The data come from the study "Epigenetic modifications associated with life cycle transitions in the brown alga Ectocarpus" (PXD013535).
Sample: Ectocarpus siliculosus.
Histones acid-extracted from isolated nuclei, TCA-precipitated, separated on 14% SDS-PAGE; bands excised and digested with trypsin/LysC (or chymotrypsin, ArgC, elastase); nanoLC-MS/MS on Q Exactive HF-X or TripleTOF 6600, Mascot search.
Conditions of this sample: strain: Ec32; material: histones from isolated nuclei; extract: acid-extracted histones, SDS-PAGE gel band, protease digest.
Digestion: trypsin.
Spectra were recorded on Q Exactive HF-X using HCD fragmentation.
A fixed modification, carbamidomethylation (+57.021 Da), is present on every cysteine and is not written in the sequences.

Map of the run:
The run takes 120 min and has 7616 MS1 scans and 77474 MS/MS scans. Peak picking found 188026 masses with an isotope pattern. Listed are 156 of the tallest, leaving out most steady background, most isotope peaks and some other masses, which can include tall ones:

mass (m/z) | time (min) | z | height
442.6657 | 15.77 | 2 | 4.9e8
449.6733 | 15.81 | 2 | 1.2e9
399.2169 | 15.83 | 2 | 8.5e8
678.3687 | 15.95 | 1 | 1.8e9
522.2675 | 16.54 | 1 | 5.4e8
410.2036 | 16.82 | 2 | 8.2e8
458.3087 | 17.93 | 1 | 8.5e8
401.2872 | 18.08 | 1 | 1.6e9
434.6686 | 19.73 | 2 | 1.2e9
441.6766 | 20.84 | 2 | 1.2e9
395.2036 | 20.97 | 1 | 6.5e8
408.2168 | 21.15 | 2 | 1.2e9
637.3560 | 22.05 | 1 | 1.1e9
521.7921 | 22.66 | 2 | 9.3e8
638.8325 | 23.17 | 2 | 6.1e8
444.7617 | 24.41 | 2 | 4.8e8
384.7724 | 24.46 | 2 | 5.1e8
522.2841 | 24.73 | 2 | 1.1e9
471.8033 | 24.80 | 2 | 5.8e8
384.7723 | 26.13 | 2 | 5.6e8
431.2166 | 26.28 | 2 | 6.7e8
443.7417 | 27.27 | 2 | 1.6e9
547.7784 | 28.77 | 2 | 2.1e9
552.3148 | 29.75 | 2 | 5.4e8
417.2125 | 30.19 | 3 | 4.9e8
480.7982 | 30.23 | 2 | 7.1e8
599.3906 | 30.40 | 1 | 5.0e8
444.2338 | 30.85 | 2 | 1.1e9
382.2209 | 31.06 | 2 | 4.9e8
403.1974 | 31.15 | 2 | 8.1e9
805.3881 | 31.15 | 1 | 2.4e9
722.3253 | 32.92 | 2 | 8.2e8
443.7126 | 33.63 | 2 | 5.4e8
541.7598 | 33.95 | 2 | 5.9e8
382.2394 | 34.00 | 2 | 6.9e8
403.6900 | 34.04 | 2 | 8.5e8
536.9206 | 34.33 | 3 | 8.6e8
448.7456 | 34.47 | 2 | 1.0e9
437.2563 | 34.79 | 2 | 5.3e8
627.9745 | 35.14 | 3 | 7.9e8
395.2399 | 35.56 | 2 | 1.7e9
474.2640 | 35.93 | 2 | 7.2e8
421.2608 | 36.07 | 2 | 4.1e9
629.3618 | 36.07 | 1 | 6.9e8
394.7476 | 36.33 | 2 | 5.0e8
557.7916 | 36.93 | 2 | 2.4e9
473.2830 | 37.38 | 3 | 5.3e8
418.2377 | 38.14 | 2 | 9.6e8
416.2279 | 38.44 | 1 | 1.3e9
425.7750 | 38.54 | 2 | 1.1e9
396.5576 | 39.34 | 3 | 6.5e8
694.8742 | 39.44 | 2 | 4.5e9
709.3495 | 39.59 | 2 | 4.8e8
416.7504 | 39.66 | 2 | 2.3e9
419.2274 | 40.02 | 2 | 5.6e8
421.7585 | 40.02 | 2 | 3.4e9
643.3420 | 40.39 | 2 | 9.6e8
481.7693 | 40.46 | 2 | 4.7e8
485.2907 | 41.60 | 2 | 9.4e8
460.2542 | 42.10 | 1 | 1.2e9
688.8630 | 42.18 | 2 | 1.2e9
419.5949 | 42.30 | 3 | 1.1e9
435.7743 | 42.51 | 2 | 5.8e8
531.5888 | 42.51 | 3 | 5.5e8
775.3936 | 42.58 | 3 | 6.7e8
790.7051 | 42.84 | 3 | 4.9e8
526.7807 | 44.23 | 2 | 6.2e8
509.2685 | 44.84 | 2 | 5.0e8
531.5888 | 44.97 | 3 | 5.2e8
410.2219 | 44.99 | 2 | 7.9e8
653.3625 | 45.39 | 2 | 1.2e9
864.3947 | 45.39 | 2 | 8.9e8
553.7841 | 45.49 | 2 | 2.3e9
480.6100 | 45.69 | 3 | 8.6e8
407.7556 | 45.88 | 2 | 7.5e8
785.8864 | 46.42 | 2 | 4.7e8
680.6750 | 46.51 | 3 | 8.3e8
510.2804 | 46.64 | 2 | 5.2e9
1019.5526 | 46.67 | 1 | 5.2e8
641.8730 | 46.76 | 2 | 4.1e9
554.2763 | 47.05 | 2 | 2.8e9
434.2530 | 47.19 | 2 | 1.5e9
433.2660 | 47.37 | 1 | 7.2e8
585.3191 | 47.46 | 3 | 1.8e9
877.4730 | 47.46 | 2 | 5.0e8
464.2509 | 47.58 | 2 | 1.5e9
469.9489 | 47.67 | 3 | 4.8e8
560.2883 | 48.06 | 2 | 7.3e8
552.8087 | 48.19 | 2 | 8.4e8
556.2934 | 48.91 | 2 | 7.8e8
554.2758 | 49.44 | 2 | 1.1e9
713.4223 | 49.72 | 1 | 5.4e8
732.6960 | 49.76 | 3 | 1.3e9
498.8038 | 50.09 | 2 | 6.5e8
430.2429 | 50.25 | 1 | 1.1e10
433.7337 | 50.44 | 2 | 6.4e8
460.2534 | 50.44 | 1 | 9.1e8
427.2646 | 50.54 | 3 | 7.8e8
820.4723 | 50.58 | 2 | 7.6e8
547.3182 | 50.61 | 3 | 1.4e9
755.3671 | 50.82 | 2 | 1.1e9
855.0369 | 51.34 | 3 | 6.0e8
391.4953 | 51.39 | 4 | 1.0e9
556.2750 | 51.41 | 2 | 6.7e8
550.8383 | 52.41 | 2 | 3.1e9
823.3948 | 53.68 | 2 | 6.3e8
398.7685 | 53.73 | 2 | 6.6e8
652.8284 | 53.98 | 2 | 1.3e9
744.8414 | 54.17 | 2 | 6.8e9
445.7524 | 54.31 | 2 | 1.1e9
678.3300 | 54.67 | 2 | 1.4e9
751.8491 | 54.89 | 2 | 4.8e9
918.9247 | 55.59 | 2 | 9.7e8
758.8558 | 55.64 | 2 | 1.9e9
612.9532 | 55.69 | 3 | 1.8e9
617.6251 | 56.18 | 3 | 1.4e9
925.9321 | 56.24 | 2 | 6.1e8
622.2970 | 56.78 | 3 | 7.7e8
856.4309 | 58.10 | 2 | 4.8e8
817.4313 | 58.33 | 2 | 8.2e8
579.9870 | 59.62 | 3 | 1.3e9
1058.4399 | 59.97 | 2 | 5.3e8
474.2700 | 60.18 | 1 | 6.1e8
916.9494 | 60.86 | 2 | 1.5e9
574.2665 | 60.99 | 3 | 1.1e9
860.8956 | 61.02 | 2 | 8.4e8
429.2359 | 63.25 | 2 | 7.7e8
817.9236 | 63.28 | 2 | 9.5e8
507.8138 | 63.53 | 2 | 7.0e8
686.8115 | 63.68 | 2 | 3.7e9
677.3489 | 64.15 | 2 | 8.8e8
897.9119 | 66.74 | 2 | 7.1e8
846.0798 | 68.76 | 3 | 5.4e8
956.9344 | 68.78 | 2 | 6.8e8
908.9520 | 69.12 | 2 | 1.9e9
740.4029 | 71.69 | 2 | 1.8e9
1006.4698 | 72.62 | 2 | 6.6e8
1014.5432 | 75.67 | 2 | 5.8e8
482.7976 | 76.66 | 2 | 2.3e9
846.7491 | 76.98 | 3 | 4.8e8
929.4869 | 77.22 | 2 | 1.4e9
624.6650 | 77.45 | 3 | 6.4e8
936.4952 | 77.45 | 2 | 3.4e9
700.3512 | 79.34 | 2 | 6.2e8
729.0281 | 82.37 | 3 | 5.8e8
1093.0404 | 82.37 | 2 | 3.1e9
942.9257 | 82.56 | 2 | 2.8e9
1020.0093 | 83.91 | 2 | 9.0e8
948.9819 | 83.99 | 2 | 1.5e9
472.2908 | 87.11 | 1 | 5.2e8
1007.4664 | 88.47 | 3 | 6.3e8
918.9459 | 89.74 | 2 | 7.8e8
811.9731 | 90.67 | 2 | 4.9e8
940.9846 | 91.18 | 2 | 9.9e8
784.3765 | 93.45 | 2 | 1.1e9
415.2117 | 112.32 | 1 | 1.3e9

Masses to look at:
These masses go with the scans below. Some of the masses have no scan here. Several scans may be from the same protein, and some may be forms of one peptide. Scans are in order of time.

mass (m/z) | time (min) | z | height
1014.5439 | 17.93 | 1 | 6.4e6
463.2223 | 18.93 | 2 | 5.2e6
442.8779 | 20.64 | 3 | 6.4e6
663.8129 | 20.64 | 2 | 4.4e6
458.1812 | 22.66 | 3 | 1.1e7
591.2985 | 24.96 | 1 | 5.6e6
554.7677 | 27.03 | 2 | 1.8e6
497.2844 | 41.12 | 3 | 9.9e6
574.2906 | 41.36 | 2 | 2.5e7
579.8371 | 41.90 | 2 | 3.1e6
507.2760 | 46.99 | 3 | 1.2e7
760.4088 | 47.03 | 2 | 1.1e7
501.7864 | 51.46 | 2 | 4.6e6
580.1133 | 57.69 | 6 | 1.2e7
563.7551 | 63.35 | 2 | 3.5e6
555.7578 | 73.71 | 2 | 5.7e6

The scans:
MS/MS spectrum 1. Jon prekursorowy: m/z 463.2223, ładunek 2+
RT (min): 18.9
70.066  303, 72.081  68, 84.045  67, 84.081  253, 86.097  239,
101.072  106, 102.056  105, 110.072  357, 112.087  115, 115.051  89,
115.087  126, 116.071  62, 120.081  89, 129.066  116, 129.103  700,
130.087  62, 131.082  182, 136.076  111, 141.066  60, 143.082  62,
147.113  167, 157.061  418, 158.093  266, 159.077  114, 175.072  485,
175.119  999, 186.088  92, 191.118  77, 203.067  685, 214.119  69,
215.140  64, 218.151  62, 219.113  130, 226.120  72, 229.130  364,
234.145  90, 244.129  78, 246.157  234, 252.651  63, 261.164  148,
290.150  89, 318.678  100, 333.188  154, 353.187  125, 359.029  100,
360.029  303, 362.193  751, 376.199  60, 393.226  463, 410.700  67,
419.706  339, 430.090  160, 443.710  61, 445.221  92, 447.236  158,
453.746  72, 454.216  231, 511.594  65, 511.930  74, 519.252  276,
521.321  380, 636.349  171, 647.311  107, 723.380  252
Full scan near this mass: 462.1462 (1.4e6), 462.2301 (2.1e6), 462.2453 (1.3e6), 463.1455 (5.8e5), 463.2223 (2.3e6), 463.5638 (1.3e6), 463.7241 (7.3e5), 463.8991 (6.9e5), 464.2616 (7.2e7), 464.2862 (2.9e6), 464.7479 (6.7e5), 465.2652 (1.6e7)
Peak annotations: 84.081 (K-NH3 immonium); 112.087 (R-NH3 immonium); 120.081 (F immonium); 158.093 (y1-NH3); 175.072 (a2); 175.119 (y1); 191.118 (internal FA-CO); 203.067 (b2); 219.113 (internal FA); 229.130 (y2-NH3); 244.129 (internal DK); 246.157 (y2); 252.651 (y4-NH3^2); 261.164 (y4^2); 318.678 (y5^2); 353.187 (y6-H2O^2); 362.193 (y6^2); 376.199 (y3-NH3); 393.226 (y3); 410.700 (y7-H2O^2); 419.706 (y7^2); 454.216 (precursor-H2O^2); 521.321 (y4); 636.349 (y5); 723.380 (y6)
Best match: SDSDKFAR (0.99)
Source protein: glutamate-1-semialdehyde 2,1-aminomutase (GSA, D7G5Q0)

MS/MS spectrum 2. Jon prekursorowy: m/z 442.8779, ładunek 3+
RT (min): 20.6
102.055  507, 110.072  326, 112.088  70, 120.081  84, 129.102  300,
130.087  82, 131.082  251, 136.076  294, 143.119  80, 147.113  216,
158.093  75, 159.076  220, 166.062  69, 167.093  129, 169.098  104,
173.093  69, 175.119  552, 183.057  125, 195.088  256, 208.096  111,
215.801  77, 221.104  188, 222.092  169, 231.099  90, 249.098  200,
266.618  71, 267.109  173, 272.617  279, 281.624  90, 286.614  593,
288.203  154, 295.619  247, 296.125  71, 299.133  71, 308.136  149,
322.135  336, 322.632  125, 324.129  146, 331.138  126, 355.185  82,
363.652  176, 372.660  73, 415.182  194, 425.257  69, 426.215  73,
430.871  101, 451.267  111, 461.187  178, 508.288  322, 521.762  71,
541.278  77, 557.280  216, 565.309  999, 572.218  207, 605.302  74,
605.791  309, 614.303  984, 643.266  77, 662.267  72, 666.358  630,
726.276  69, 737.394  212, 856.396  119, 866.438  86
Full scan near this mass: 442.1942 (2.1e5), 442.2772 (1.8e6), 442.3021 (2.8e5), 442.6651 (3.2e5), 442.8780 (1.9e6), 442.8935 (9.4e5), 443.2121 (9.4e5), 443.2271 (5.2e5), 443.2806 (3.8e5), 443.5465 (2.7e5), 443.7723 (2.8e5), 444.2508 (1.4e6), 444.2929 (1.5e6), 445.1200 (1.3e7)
Peak annotations: 102.055 (a1); 110.072 (H immonium); 112.088 (R-NH3 immonium); 131.082 (internal TG-CO); 136.076 (Y immonium); 158.093 (y1-NH3); 159.076 (internal TG); 167.093 (internal HG-CO); 173.093 (internal AT); 175.119 (y1); 195.088 (internal HG); 222.092 (b4-H2O^2); 231.099 (b4^2); 249.098 (b2-H2O); 267.109 (b2); 286.614 (b5-H2O^2); 288.203 (y2); 295.619 (b5^2); 322.135 (b6-H2O^2); 324.129 (b3); 331.138 (b6^2); 372.660 (b7-H2O^2); 451.267 (y3); 461.187 (b4); 508.288 (y4); 521.762 (y10-H2O^2); 565.309 (y5); 572.218 (b5-H2O); 666.358 (y6); 737.394 (y7); 866.438 (y8)
Best match: EHGHEATGGYIR (0.99)
Source protein: glutamate-1-semialdehyde 2,1-aminomutase (GSA, D7G5Q0)

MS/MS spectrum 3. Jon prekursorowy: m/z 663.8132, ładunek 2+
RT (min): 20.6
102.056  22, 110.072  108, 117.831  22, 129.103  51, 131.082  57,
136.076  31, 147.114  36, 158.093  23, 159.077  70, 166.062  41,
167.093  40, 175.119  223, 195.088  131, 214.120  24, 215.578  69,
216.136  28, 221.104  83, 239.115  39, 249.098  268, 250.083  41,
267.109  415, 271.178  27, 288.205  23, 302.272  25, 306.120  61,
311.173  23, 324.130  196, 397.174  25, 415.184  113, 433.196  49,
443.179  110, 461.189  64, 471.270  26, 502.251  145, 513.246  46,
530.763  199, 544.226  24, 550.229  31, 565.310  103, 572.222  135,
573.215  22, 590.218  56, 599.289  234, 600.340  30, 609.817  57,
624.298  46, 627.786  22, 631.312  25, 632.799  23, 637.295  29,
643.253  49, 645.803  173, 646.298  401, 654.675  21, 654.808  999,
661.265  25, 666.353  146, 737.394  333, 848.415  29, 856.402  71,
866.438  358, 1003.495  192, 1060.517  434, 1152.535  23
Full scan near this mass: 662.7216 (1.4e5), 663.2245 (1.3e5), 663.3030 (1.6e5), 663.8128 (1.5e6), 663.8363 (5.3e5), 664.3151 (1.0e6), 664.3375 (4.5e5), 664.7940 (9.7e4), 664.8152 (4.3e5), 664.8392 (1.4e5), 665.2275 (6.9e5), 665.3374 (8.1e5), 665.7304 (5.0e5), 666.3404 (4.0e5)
Same neutral mass as scan 2, in a different charge state and at about the same time. Shared peaks include that scan's b3, b4, y1, y2, y5, y6, y7 and y8.
Peak annotations: 102.056 (a1); 110.072 (H immonium); 131.082 (internal TG-CO); 136.076 (Y immonium); 158.093 (y1-NH3); 159.077 (internal TG); 167.093 (internal HG-CO); 175.119 (y1); 195.088 (internal HG); 239.115 (a2); 249.098 (b2-H2O); 267.109 (b2); 271.178 (y2-NH3); 288.205 (y2); 306.120 (b3-H2O); 324.130 (b3); 433.196 (a4); 443.179 (b4-H2O); 461.189 (b4); 502.251 (y9^2); 530.763 (y10^2); 565.310 (y5); 572.222 (b5-H2O); 599.289 (y11^2); 643.253 (b6-H2O); 654.808 (precursor-H2O^2); 661.265 (b6); 666.353 (y6); 737.394 (y7); 866.438 (y8); 1003.495 (y9); 1060.517 (y10)
Best match: EHGHEATGGYIR (0.99)
Source protein: glutamate-1-semialdehyde 2,1-aminomutase (GSA, D7G5Q0)

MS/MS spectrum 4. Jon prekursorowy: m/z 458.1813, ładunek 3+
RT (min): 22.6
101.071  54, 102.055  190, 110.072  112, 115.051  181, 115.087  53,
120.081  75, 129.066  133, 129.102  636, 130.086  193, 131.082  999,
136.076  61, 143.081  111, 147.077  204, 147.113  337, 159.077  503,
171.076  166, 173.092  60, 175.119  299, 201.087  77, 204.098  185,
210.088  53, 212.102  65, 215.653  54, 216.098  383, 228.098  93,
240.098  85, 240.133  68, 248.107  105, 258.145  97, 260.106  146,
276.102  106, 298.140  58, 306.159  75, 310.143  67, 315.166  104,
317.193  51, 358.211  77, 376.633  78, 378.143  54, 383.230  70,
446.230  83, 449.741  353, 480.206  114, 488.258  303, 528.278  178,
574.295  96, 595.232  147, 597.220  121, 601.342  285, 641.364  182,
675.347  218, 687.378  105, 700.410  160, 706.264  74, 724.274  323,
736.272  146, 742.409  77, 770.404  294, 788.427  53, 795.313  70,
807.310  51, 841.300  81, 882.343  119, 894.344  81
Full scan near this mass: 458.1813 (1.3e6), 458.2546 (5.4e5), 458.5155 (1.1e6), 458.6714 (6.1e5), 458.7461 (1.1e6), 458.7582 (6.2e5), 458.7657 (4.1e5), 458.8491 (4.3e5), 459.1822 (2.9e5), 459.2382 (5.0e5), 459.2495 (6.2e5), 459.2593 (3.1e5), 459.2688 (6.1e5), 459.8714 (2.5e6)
Peak annotations: -
Best match: none found

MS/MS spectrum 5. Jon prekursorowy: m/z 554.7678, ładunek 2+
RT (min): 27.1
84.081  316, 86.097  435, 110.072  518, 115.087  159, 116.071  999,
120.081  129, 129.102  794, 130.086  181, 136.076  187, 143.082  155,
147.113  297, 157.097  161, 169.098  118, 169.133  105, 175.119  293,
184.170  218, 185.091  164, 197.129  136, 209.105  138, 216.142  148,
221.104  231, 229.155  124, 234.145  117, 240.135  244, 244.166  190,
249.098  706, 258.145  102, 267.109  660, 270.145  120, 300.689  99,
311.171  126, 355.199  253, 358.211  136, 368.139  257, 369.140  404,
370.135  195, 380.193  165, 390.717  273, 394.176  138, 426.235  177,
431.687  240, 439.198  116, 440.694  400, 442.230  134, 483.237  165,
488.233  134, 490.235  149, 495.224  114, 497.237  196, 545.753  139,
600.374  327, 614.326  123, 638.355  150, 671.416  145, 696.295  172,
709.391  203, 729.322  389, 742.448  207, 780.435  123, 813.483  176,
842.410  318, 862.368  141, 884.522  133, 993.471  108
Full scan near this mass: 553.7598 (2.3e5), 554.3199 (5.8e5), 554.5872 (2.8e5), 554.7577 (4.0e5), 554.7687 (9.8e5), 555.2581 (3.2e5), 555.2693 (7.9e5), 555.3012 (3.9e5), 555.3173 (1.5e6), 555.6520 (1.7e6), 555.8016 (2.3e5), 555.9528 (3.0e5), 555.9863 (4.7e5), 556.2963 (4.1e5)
Peak annotations: 84.081 (K-NH3 immonium); 86.097 (L/I immonium); 110.072 (H immonium); 116.071 (y1); 209.105 (b2); 229.155 (y2); 431.687 (b8-H2O^2); 440.694 (b8^2); 488.233 (b9-H2O^2); 497.237 (b9^2); 696.295 (b6); 862.368 (b8-H2O); 993.471 (b9)
Best match: HAKEDDPSLP (0.90)
Source protein: Uncharacterized protein (Esi_0395_0011, D7G068)

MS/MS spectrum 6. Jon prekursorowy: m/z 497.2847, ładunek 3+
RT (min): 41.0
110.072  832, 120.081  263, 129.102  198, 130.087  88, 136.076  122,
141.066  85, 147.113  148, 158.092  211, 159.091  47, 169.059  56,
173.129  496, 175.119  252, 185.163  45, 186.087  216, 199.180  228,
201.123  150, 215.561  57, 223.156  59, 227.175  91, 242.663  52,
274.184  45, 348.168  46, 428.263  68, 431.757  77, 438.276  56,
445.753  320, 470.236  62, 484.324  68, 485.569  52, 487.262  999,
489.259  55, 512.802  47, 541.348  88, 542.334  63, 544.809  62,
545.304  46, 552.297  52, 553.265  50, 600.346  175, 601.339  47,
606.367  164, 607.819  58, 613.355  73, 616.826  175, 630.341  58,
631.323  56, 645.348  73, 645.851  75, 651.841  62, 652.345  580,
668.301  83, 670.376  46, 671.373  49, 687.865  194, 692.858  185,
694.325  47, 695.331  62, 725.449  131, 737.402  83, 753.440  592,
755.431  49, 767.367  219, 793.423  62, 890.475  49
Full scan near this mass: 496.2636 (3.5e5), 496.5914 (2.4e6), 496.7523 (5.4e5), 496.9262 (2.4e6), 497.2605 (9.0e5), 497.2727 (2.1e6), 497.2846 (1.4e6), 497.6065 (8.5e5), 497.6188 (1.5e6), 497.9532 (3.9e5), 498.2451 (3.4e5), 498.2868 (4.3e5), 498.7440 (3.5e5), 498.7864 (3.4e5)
Peak annotations: 110.072 (H immonium); 120.081 (F immonium); 158.092 (y1-NH3); 175.119 (y1); 438.276 (b4); 445.753 (b8^2); 470.236 (y4-NH3); 487.262 (y4); 600.346 (y5); 606.367 (b6); 725.449 (a7); 737.402 (y6); 753.440 (b7)
Best match: RPIAPAFHIPSQR (0.99)
Source protein: Uncharacterized protein (Esi_0395_0011, D7G068)

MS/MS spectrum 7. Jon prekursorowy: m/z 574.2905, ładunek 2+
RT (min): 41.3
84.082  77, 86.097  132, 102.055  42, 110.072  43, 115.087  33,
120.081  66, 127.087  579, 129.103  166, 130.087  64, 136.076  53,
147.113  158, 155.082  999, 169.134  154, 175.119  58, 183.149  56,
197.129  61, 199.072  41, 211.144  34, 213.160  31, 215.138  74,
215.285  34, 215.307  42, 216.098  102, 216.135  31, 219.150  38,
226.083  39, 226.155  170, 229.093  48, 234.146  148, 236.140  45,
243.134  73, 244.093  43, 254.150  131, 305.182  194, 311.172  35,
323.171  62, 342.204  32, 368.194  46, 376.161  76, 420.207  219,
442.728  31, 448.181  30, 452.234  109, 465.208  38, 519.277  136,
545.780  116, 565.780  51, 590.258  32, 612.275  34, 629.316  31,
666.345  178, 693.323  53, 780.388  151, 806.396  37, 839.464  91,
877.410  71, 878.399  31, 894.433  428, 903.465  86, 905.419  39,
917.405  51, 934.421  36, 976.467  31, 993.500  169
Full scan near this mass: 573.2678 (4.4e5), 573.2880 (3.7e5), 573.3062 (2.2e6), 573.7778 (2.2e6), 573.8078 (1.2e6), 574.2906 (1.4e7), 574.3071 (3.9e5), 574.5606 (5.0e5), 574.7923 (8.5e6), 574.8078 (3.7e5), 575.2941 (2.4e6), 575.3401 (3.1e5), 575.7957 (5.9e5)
Peak annotations: 84.082 (K-NH3 immonium); 120.081 (F immonium); 127.087 (a2); 129.103 (y1-H2O); 130.087 (y1-NH3); 147.113 (y1); 155.082 (b2); 169.134 (internal PV-CO); 197.129 (internal PV); 216.135 (y2-H2O); 226.155 (a3); 229.093 (internal NN); 234.146 (y2); 236.140 (b3-H2O); 254.150 (b3); 305.182 (y3); 311.172 (internal PVN); 368.194 (b4); 376.161 (internal NNF); 420.207 (y4); 465.208 (b5-NH3); 519.277 (y5); 545.780 (y10^2); 565.780 (precursor-NH3^2); 612.275 (b6-NH3); 666.345 (y6); 780.388 (y7); 877.410 (y8-NH3); 894.433 (y8); 976.467 (y9-NH3); 993.500 (y9)
Best match: GPVNNFVDASK (0.99)
Source protein: glutamate-1-semialdehyde 2,1-aminomutase (GSA, D7G5Q0)

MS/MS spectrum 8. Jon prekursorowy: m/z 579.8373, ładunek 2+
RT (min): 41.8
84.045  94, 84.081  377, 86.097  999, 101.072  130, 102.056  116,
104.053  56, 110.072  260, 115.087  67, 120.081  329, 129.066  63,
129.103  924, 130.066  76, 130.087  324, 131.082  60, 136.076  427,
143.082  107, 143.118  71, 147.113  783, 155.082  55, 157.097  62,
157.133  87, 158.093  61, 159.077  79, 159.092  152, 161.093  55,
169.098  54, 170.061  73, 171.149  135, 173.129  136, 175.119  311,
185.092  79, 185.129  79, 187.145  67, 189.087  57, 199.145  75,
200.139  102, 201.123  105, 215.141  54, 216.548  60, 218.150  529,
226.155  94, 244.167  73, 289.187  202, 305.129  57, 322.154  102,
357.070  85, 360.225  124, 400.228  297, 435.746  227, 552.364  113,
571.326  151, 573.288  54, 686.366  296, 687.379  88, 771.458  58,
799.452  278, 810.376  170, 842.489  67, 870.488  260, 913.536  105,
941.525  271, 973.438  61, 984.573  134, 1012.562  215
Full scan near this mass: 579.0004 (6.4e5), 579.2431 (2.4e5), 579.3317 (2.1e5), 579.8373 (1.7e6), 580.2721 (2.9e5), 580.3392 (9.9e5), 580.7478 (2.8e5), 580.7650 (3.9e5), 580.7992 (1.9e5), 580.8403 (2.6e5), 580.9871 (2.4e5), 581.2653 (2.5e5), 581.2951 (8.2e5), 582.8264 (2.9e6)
Peak annotations: 84.045 (E-H2O immonium); 84.081 (K-NH3 immonium); 86.097 (L/I immonium); 102.056 (E immonium); 104.053 (M immonium); 115.087 (internal AA-CO); 129.103 (y1-H2O); 130.087 (y1-NH3); 143.082 (internal AA); 147.113 (y1); 157.133 (internal LA-CO); 185.129 (internal LA); 200.139 (y2-H2O); 201.123 (y2-NH3); 218.150 (y2); 289.187 (y3); 360.225 (y4); 400.228 (b7^2); 435.746 (b8^2); 571.326 (precursor-NH3^2); 573.288 (b5); 686.366 (b6); 771.458 (a7); 799.452 (b7); 842.489 (a8); 870.488 (b8); 913.536 (a9); 941.525 (b9); 984.573 (a10); 1012.562 (b10)
Best match: RMVEGILAAAK (0.99)
Source protein: glutamate-1-semialdehyde 2,1-aminomutase (GSA, D7G5Q0)

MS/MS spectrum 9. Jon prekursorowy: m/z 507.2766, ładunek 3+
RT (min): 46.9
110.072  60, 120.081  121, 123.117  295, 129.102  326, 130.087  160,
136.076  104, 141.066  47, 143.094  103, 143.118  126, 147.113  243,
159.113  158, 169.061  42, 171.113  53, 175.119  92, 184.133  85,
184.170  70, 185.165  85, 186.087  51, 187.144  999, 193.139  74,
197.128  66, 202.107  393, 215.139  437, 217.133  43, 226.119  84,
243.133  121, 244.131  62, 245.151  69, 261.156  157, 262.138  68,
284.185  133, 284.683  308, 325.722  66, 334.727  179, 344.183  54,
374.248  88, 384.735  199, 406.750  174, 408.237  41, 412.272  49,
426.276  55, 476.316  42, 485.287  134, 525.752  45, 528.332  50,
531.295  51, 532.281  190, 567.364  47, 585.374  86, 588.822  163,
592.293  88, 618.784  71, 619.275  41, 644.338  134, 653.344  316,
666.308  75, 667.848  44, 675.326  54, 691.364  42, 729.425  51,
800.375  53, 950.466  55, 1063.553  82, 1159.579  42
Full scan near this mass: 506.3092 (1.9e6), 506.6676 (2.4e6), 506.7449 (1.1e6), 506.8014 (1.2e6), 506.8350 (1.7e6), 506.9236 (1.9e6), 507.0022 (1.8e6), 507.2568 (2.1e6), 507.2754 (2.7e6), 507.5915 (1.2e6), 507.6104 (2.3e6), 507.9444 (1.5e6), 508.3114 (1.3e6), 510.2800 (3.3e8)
Peak annotations: 129.102 (y1-H2O); 130.087 (y1-NH3); 136.076 (Y immonium); 147.113 (y1); 187.144 (a2); 197.128 (b2-H2O); 215.139 (b2); 244.131 (y2-H2O); 262.138 (y2); 344.183 (b3); 532.281 (y9^2); 588.822 (y10^2); 644.338 (y11-H2O^2); 653.344 (y11^2); 666.308 (y6); 950.466 (y8); 1063.553 (y9)
Best match: TLEILQRPGSYDK (0.99)
Source protein: glutamate-1-semialdehyde 2,1-aminomutase (GSA, D7G5Q0)

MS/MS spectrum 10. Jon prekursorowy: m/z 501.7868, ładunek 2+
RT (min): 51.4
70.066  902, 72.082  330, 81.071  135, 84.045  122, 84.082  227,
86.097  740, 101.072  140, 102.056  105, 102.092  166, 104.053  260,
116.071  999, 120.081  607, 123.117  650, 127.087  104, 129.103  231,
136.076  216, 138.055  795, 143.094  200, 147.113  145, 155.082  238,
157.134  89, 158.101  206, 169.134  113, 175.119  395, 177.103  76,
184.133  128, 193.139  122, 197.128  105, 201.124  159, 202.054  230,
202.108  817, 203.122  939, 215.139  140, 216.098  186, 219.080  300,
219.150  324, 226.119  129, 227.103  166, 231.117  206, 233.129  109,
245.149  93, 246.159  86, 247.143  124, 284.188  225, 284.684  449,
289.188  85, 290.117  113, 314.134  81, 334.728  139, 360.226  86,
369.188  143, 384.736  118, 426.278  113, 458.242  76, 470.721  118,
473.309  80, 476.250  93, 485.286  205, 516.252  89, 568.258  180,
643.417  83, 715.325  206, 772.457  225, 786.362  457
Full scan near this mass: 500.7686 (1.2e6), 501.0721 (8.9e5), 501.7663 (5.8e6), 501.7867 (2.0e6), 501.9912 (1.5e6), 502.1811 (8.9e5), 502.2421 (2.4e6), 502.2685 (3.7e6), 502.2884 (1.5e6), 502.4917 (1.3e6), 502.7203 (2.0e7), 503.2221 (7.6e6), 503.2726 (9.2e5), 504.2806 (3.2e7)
Against scan 8, this peptide measures about 156.10 Da lighter. The peaks in common include scan 8's y1, y3 and y4.
Peak annotations: 72.082 (V immonium); 84.045 (E-H2O immonium); 84.082 (K-NH3 immonium); 86.097 (L/I immonium); 102.056 (E immonium); 104.053 (M immonium); 129.103 (y1-H2O); 147.113 (y1); 201.124 (y2-NH3); 203.122 (a2); 231.117 (b2); 289.188 (y3); 360.226 (y4); 473.309 (y5); 643.417 (y7); 772.457 (y8)
Best match: MVEGILAAAK (0.99)
Source protein: glutamate-1-semialdehyde 2,1-aminomutase (GSA, D7G5Q0)
Likely also present: AM(+15.99)AFFMDR, 2+, precursor 502.72. Ions: 175.119 (y1); 219.080 (b2); 290.117 (b3); 568.258 (y4); 715.325 (y5); 786.362 (y6)

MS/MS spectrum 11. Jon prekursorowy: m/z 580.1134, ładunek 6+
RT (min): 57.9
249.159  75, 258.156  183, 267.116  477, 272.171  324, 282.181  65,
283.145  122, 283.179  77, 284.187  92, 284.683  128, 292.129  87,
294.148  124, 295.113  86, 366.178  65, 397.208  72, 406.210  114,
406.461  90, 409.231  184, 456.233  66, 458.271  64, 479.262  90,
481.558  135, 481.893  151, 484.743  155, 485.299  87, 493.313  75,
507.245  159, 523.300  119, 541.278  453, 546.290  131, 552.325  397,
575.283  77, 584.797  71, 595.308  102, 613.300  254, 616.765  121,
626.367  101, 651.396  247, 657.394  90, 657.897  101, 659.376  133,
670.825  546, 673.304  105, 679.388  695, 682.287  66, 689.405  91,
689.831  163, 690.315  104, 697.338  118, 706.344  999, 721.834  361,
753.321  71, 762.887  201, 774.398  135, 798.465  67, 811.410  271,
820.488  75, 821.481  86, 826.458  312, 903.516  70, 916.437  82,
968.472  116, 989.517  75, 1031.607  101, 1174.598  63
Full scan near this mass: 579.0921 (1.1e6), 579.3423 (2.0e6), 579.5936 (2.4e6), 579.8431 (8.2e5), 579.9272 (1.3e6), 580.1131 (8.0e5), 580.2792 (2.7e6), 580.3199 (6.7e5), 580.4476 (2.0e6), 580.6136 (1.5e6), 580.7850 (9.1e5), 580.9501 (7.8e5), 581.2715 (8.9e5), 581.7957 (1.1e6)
Peak annotations: -
Best match: none found

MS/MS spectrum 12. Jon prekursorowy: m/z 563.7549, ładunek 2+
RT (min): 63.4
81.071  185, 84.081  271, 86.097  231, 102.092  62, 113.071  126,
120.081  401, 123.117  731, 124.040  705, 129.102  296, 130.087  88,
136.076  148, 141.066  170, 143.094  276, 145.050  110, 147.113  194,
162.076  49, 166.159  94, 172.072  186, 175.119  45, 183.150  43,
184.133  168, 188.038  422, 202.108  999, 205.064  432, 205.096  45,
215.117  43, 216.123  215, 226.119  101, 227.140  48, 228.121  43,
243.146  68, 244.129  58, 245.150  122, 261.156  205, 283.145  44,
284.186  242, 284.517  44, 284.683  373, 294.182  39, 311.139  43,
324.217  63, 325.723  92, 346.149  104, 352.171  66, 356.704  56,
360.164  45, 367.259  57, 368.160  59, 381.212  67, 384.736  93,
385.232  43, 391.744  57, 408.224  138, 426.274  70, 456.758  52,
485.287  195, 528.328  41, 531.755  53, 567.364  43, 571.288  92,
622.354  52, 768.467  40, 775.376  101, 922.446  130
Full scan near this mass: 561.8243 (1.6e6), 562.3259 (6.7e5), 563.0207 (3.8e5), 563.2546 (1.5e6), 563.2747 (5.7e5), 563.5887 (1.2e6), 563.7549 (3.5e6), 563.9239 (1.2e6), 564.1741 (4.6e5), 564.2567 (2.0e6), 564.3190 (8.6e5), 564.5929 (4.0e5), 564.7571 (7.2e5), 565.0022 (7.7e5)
Peak annotations: 84.081 (K-NH3 immonium); 120.081 (F immonium); 129.102 (y1-H2O); 130.087 (y1-NH3); 136.076 (Y immonium); 141.066 (b2-CH4SO); 147.113 (y1); 205.064 (b2); 243.146 (y2-H2O); 244.129 (y2-NH3); 261.156 (y2); 408.224 (y3); 531.755 (precursor-CH4SO^2); 571.288 (y4); 775.376 (y6); 922.446 (y7)
Best match: GM(+15.99)FGFYFNK (0.99)
Source protein: glutamate-1-semialdehyde 2,1-aminomutase (GSA, D7G5Q0)

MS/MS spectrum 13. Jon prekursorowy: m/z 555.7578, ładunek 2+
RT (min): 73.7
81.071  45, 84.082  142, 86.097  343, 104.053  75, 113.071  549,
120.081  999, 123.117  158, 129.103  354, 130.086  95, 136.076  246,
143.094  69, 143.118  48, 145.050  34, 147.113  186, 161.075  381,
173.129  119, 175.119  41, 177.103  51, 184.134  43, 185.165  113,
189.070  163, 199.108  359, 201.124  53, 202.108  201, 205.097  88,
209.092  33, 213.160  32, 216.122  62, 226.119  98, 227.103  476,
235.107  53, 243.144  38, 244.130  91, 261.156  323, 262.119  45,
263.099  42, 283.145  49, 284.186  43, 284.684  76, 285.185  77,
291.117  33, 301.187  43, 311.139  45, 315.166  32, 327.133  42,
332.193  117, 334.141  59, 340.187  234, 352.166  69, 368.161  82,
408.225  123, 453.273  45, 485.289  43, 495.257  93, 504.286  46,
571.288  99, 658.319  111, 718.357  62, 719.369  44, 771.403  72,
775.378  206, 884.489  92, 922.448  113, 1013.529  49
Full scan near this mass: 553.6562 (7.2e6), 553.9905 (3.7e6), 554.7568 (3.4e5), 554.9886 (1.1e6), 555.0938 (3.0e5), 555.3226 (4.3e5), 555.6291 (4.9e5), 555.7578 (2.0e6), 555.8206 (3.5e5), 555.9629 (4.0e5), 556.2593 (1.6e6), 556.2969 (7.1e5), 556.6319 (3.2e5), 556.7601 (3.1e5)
Relative to scan 12, the neutral mass is about 15.99 Da lighter. The peaks in common include scan 12's y1, y2, y3, y4, y6 and y7. Moved by the same mass: that scan's b2 to 189.070.
Peak annotations: 84.082 (K-NH3 immonium); 104.053 (M immonium); 120.081 (F immonium); 129.103 (y1-H2O); 130.086 (y1-NH3); 136.076 (Y immonium); 147.113 (y1); 161.075 (a2); 189.070 (b2); 243.144 (y2-H2O); 244.130 (y2-NH3); 261.156 (y2); 352.166 (internal FGF); 368.161 (internal GFY); 408.225 (y3); 571.288 (y4); 718.357 (y5); 775.378 (y6); 922.448 (y7)
Best match: GMFGFYFNK (0.99)
Source protein: glutamate-1-semialdehyde 2,1-aminomutase (GSA, D7G5Q0)

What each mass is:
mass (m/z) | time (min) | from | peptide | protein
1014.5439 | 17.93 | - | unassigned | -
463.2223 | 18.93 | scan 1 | SDSDKFAR | GSA
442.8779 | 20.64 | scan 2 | EHGHEATGGYIR | GSA
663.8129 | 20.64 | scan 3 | EHGHEATGGYIR | GSA
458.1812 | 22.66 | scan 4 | unassigned | -
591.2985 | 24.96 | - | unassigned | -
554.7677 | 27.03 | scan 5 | HAKEDDPSLP | Uncharacterized protein (D7G068)
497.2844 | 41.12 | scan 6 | RPIAPAFHIPSQR | Uncharacterized protein (D7G068)
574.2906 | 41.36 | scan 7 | GPVNNFVDASK | GSA
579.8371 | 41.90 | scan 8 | RMVEGILAAAK | GSA
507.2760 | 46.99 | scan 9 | TLEILQRPGSYDK | GSA
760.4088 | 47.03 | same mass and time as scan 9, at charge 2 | TLEILQRPGSYDK | GSA
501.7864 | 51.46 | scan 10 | MVEGILAAAK | GSA
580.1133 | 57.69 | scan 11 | unassigned | -
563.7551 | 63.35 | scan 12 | GM(+15.99)FGFYFNK | GSA
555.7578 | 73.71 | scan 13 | GMFGFYFNK | GSA

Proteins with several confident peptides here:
- Scans 1, 2, 3, 7, 8, 9, 10, 12 and 13: 7 peptides of glutamate-1-semialdehyde 2,1-aminomutase (GSA, D7G5Q0). These scans cover residues 368-380 and 387-437 of its 482 residues.
- Scans 5 and 6: 2 peptides of Uncharacterized protein (Esi_0395_0011, D7G068). These scans cover residues 55-67 and 71-80 of its 80 residues.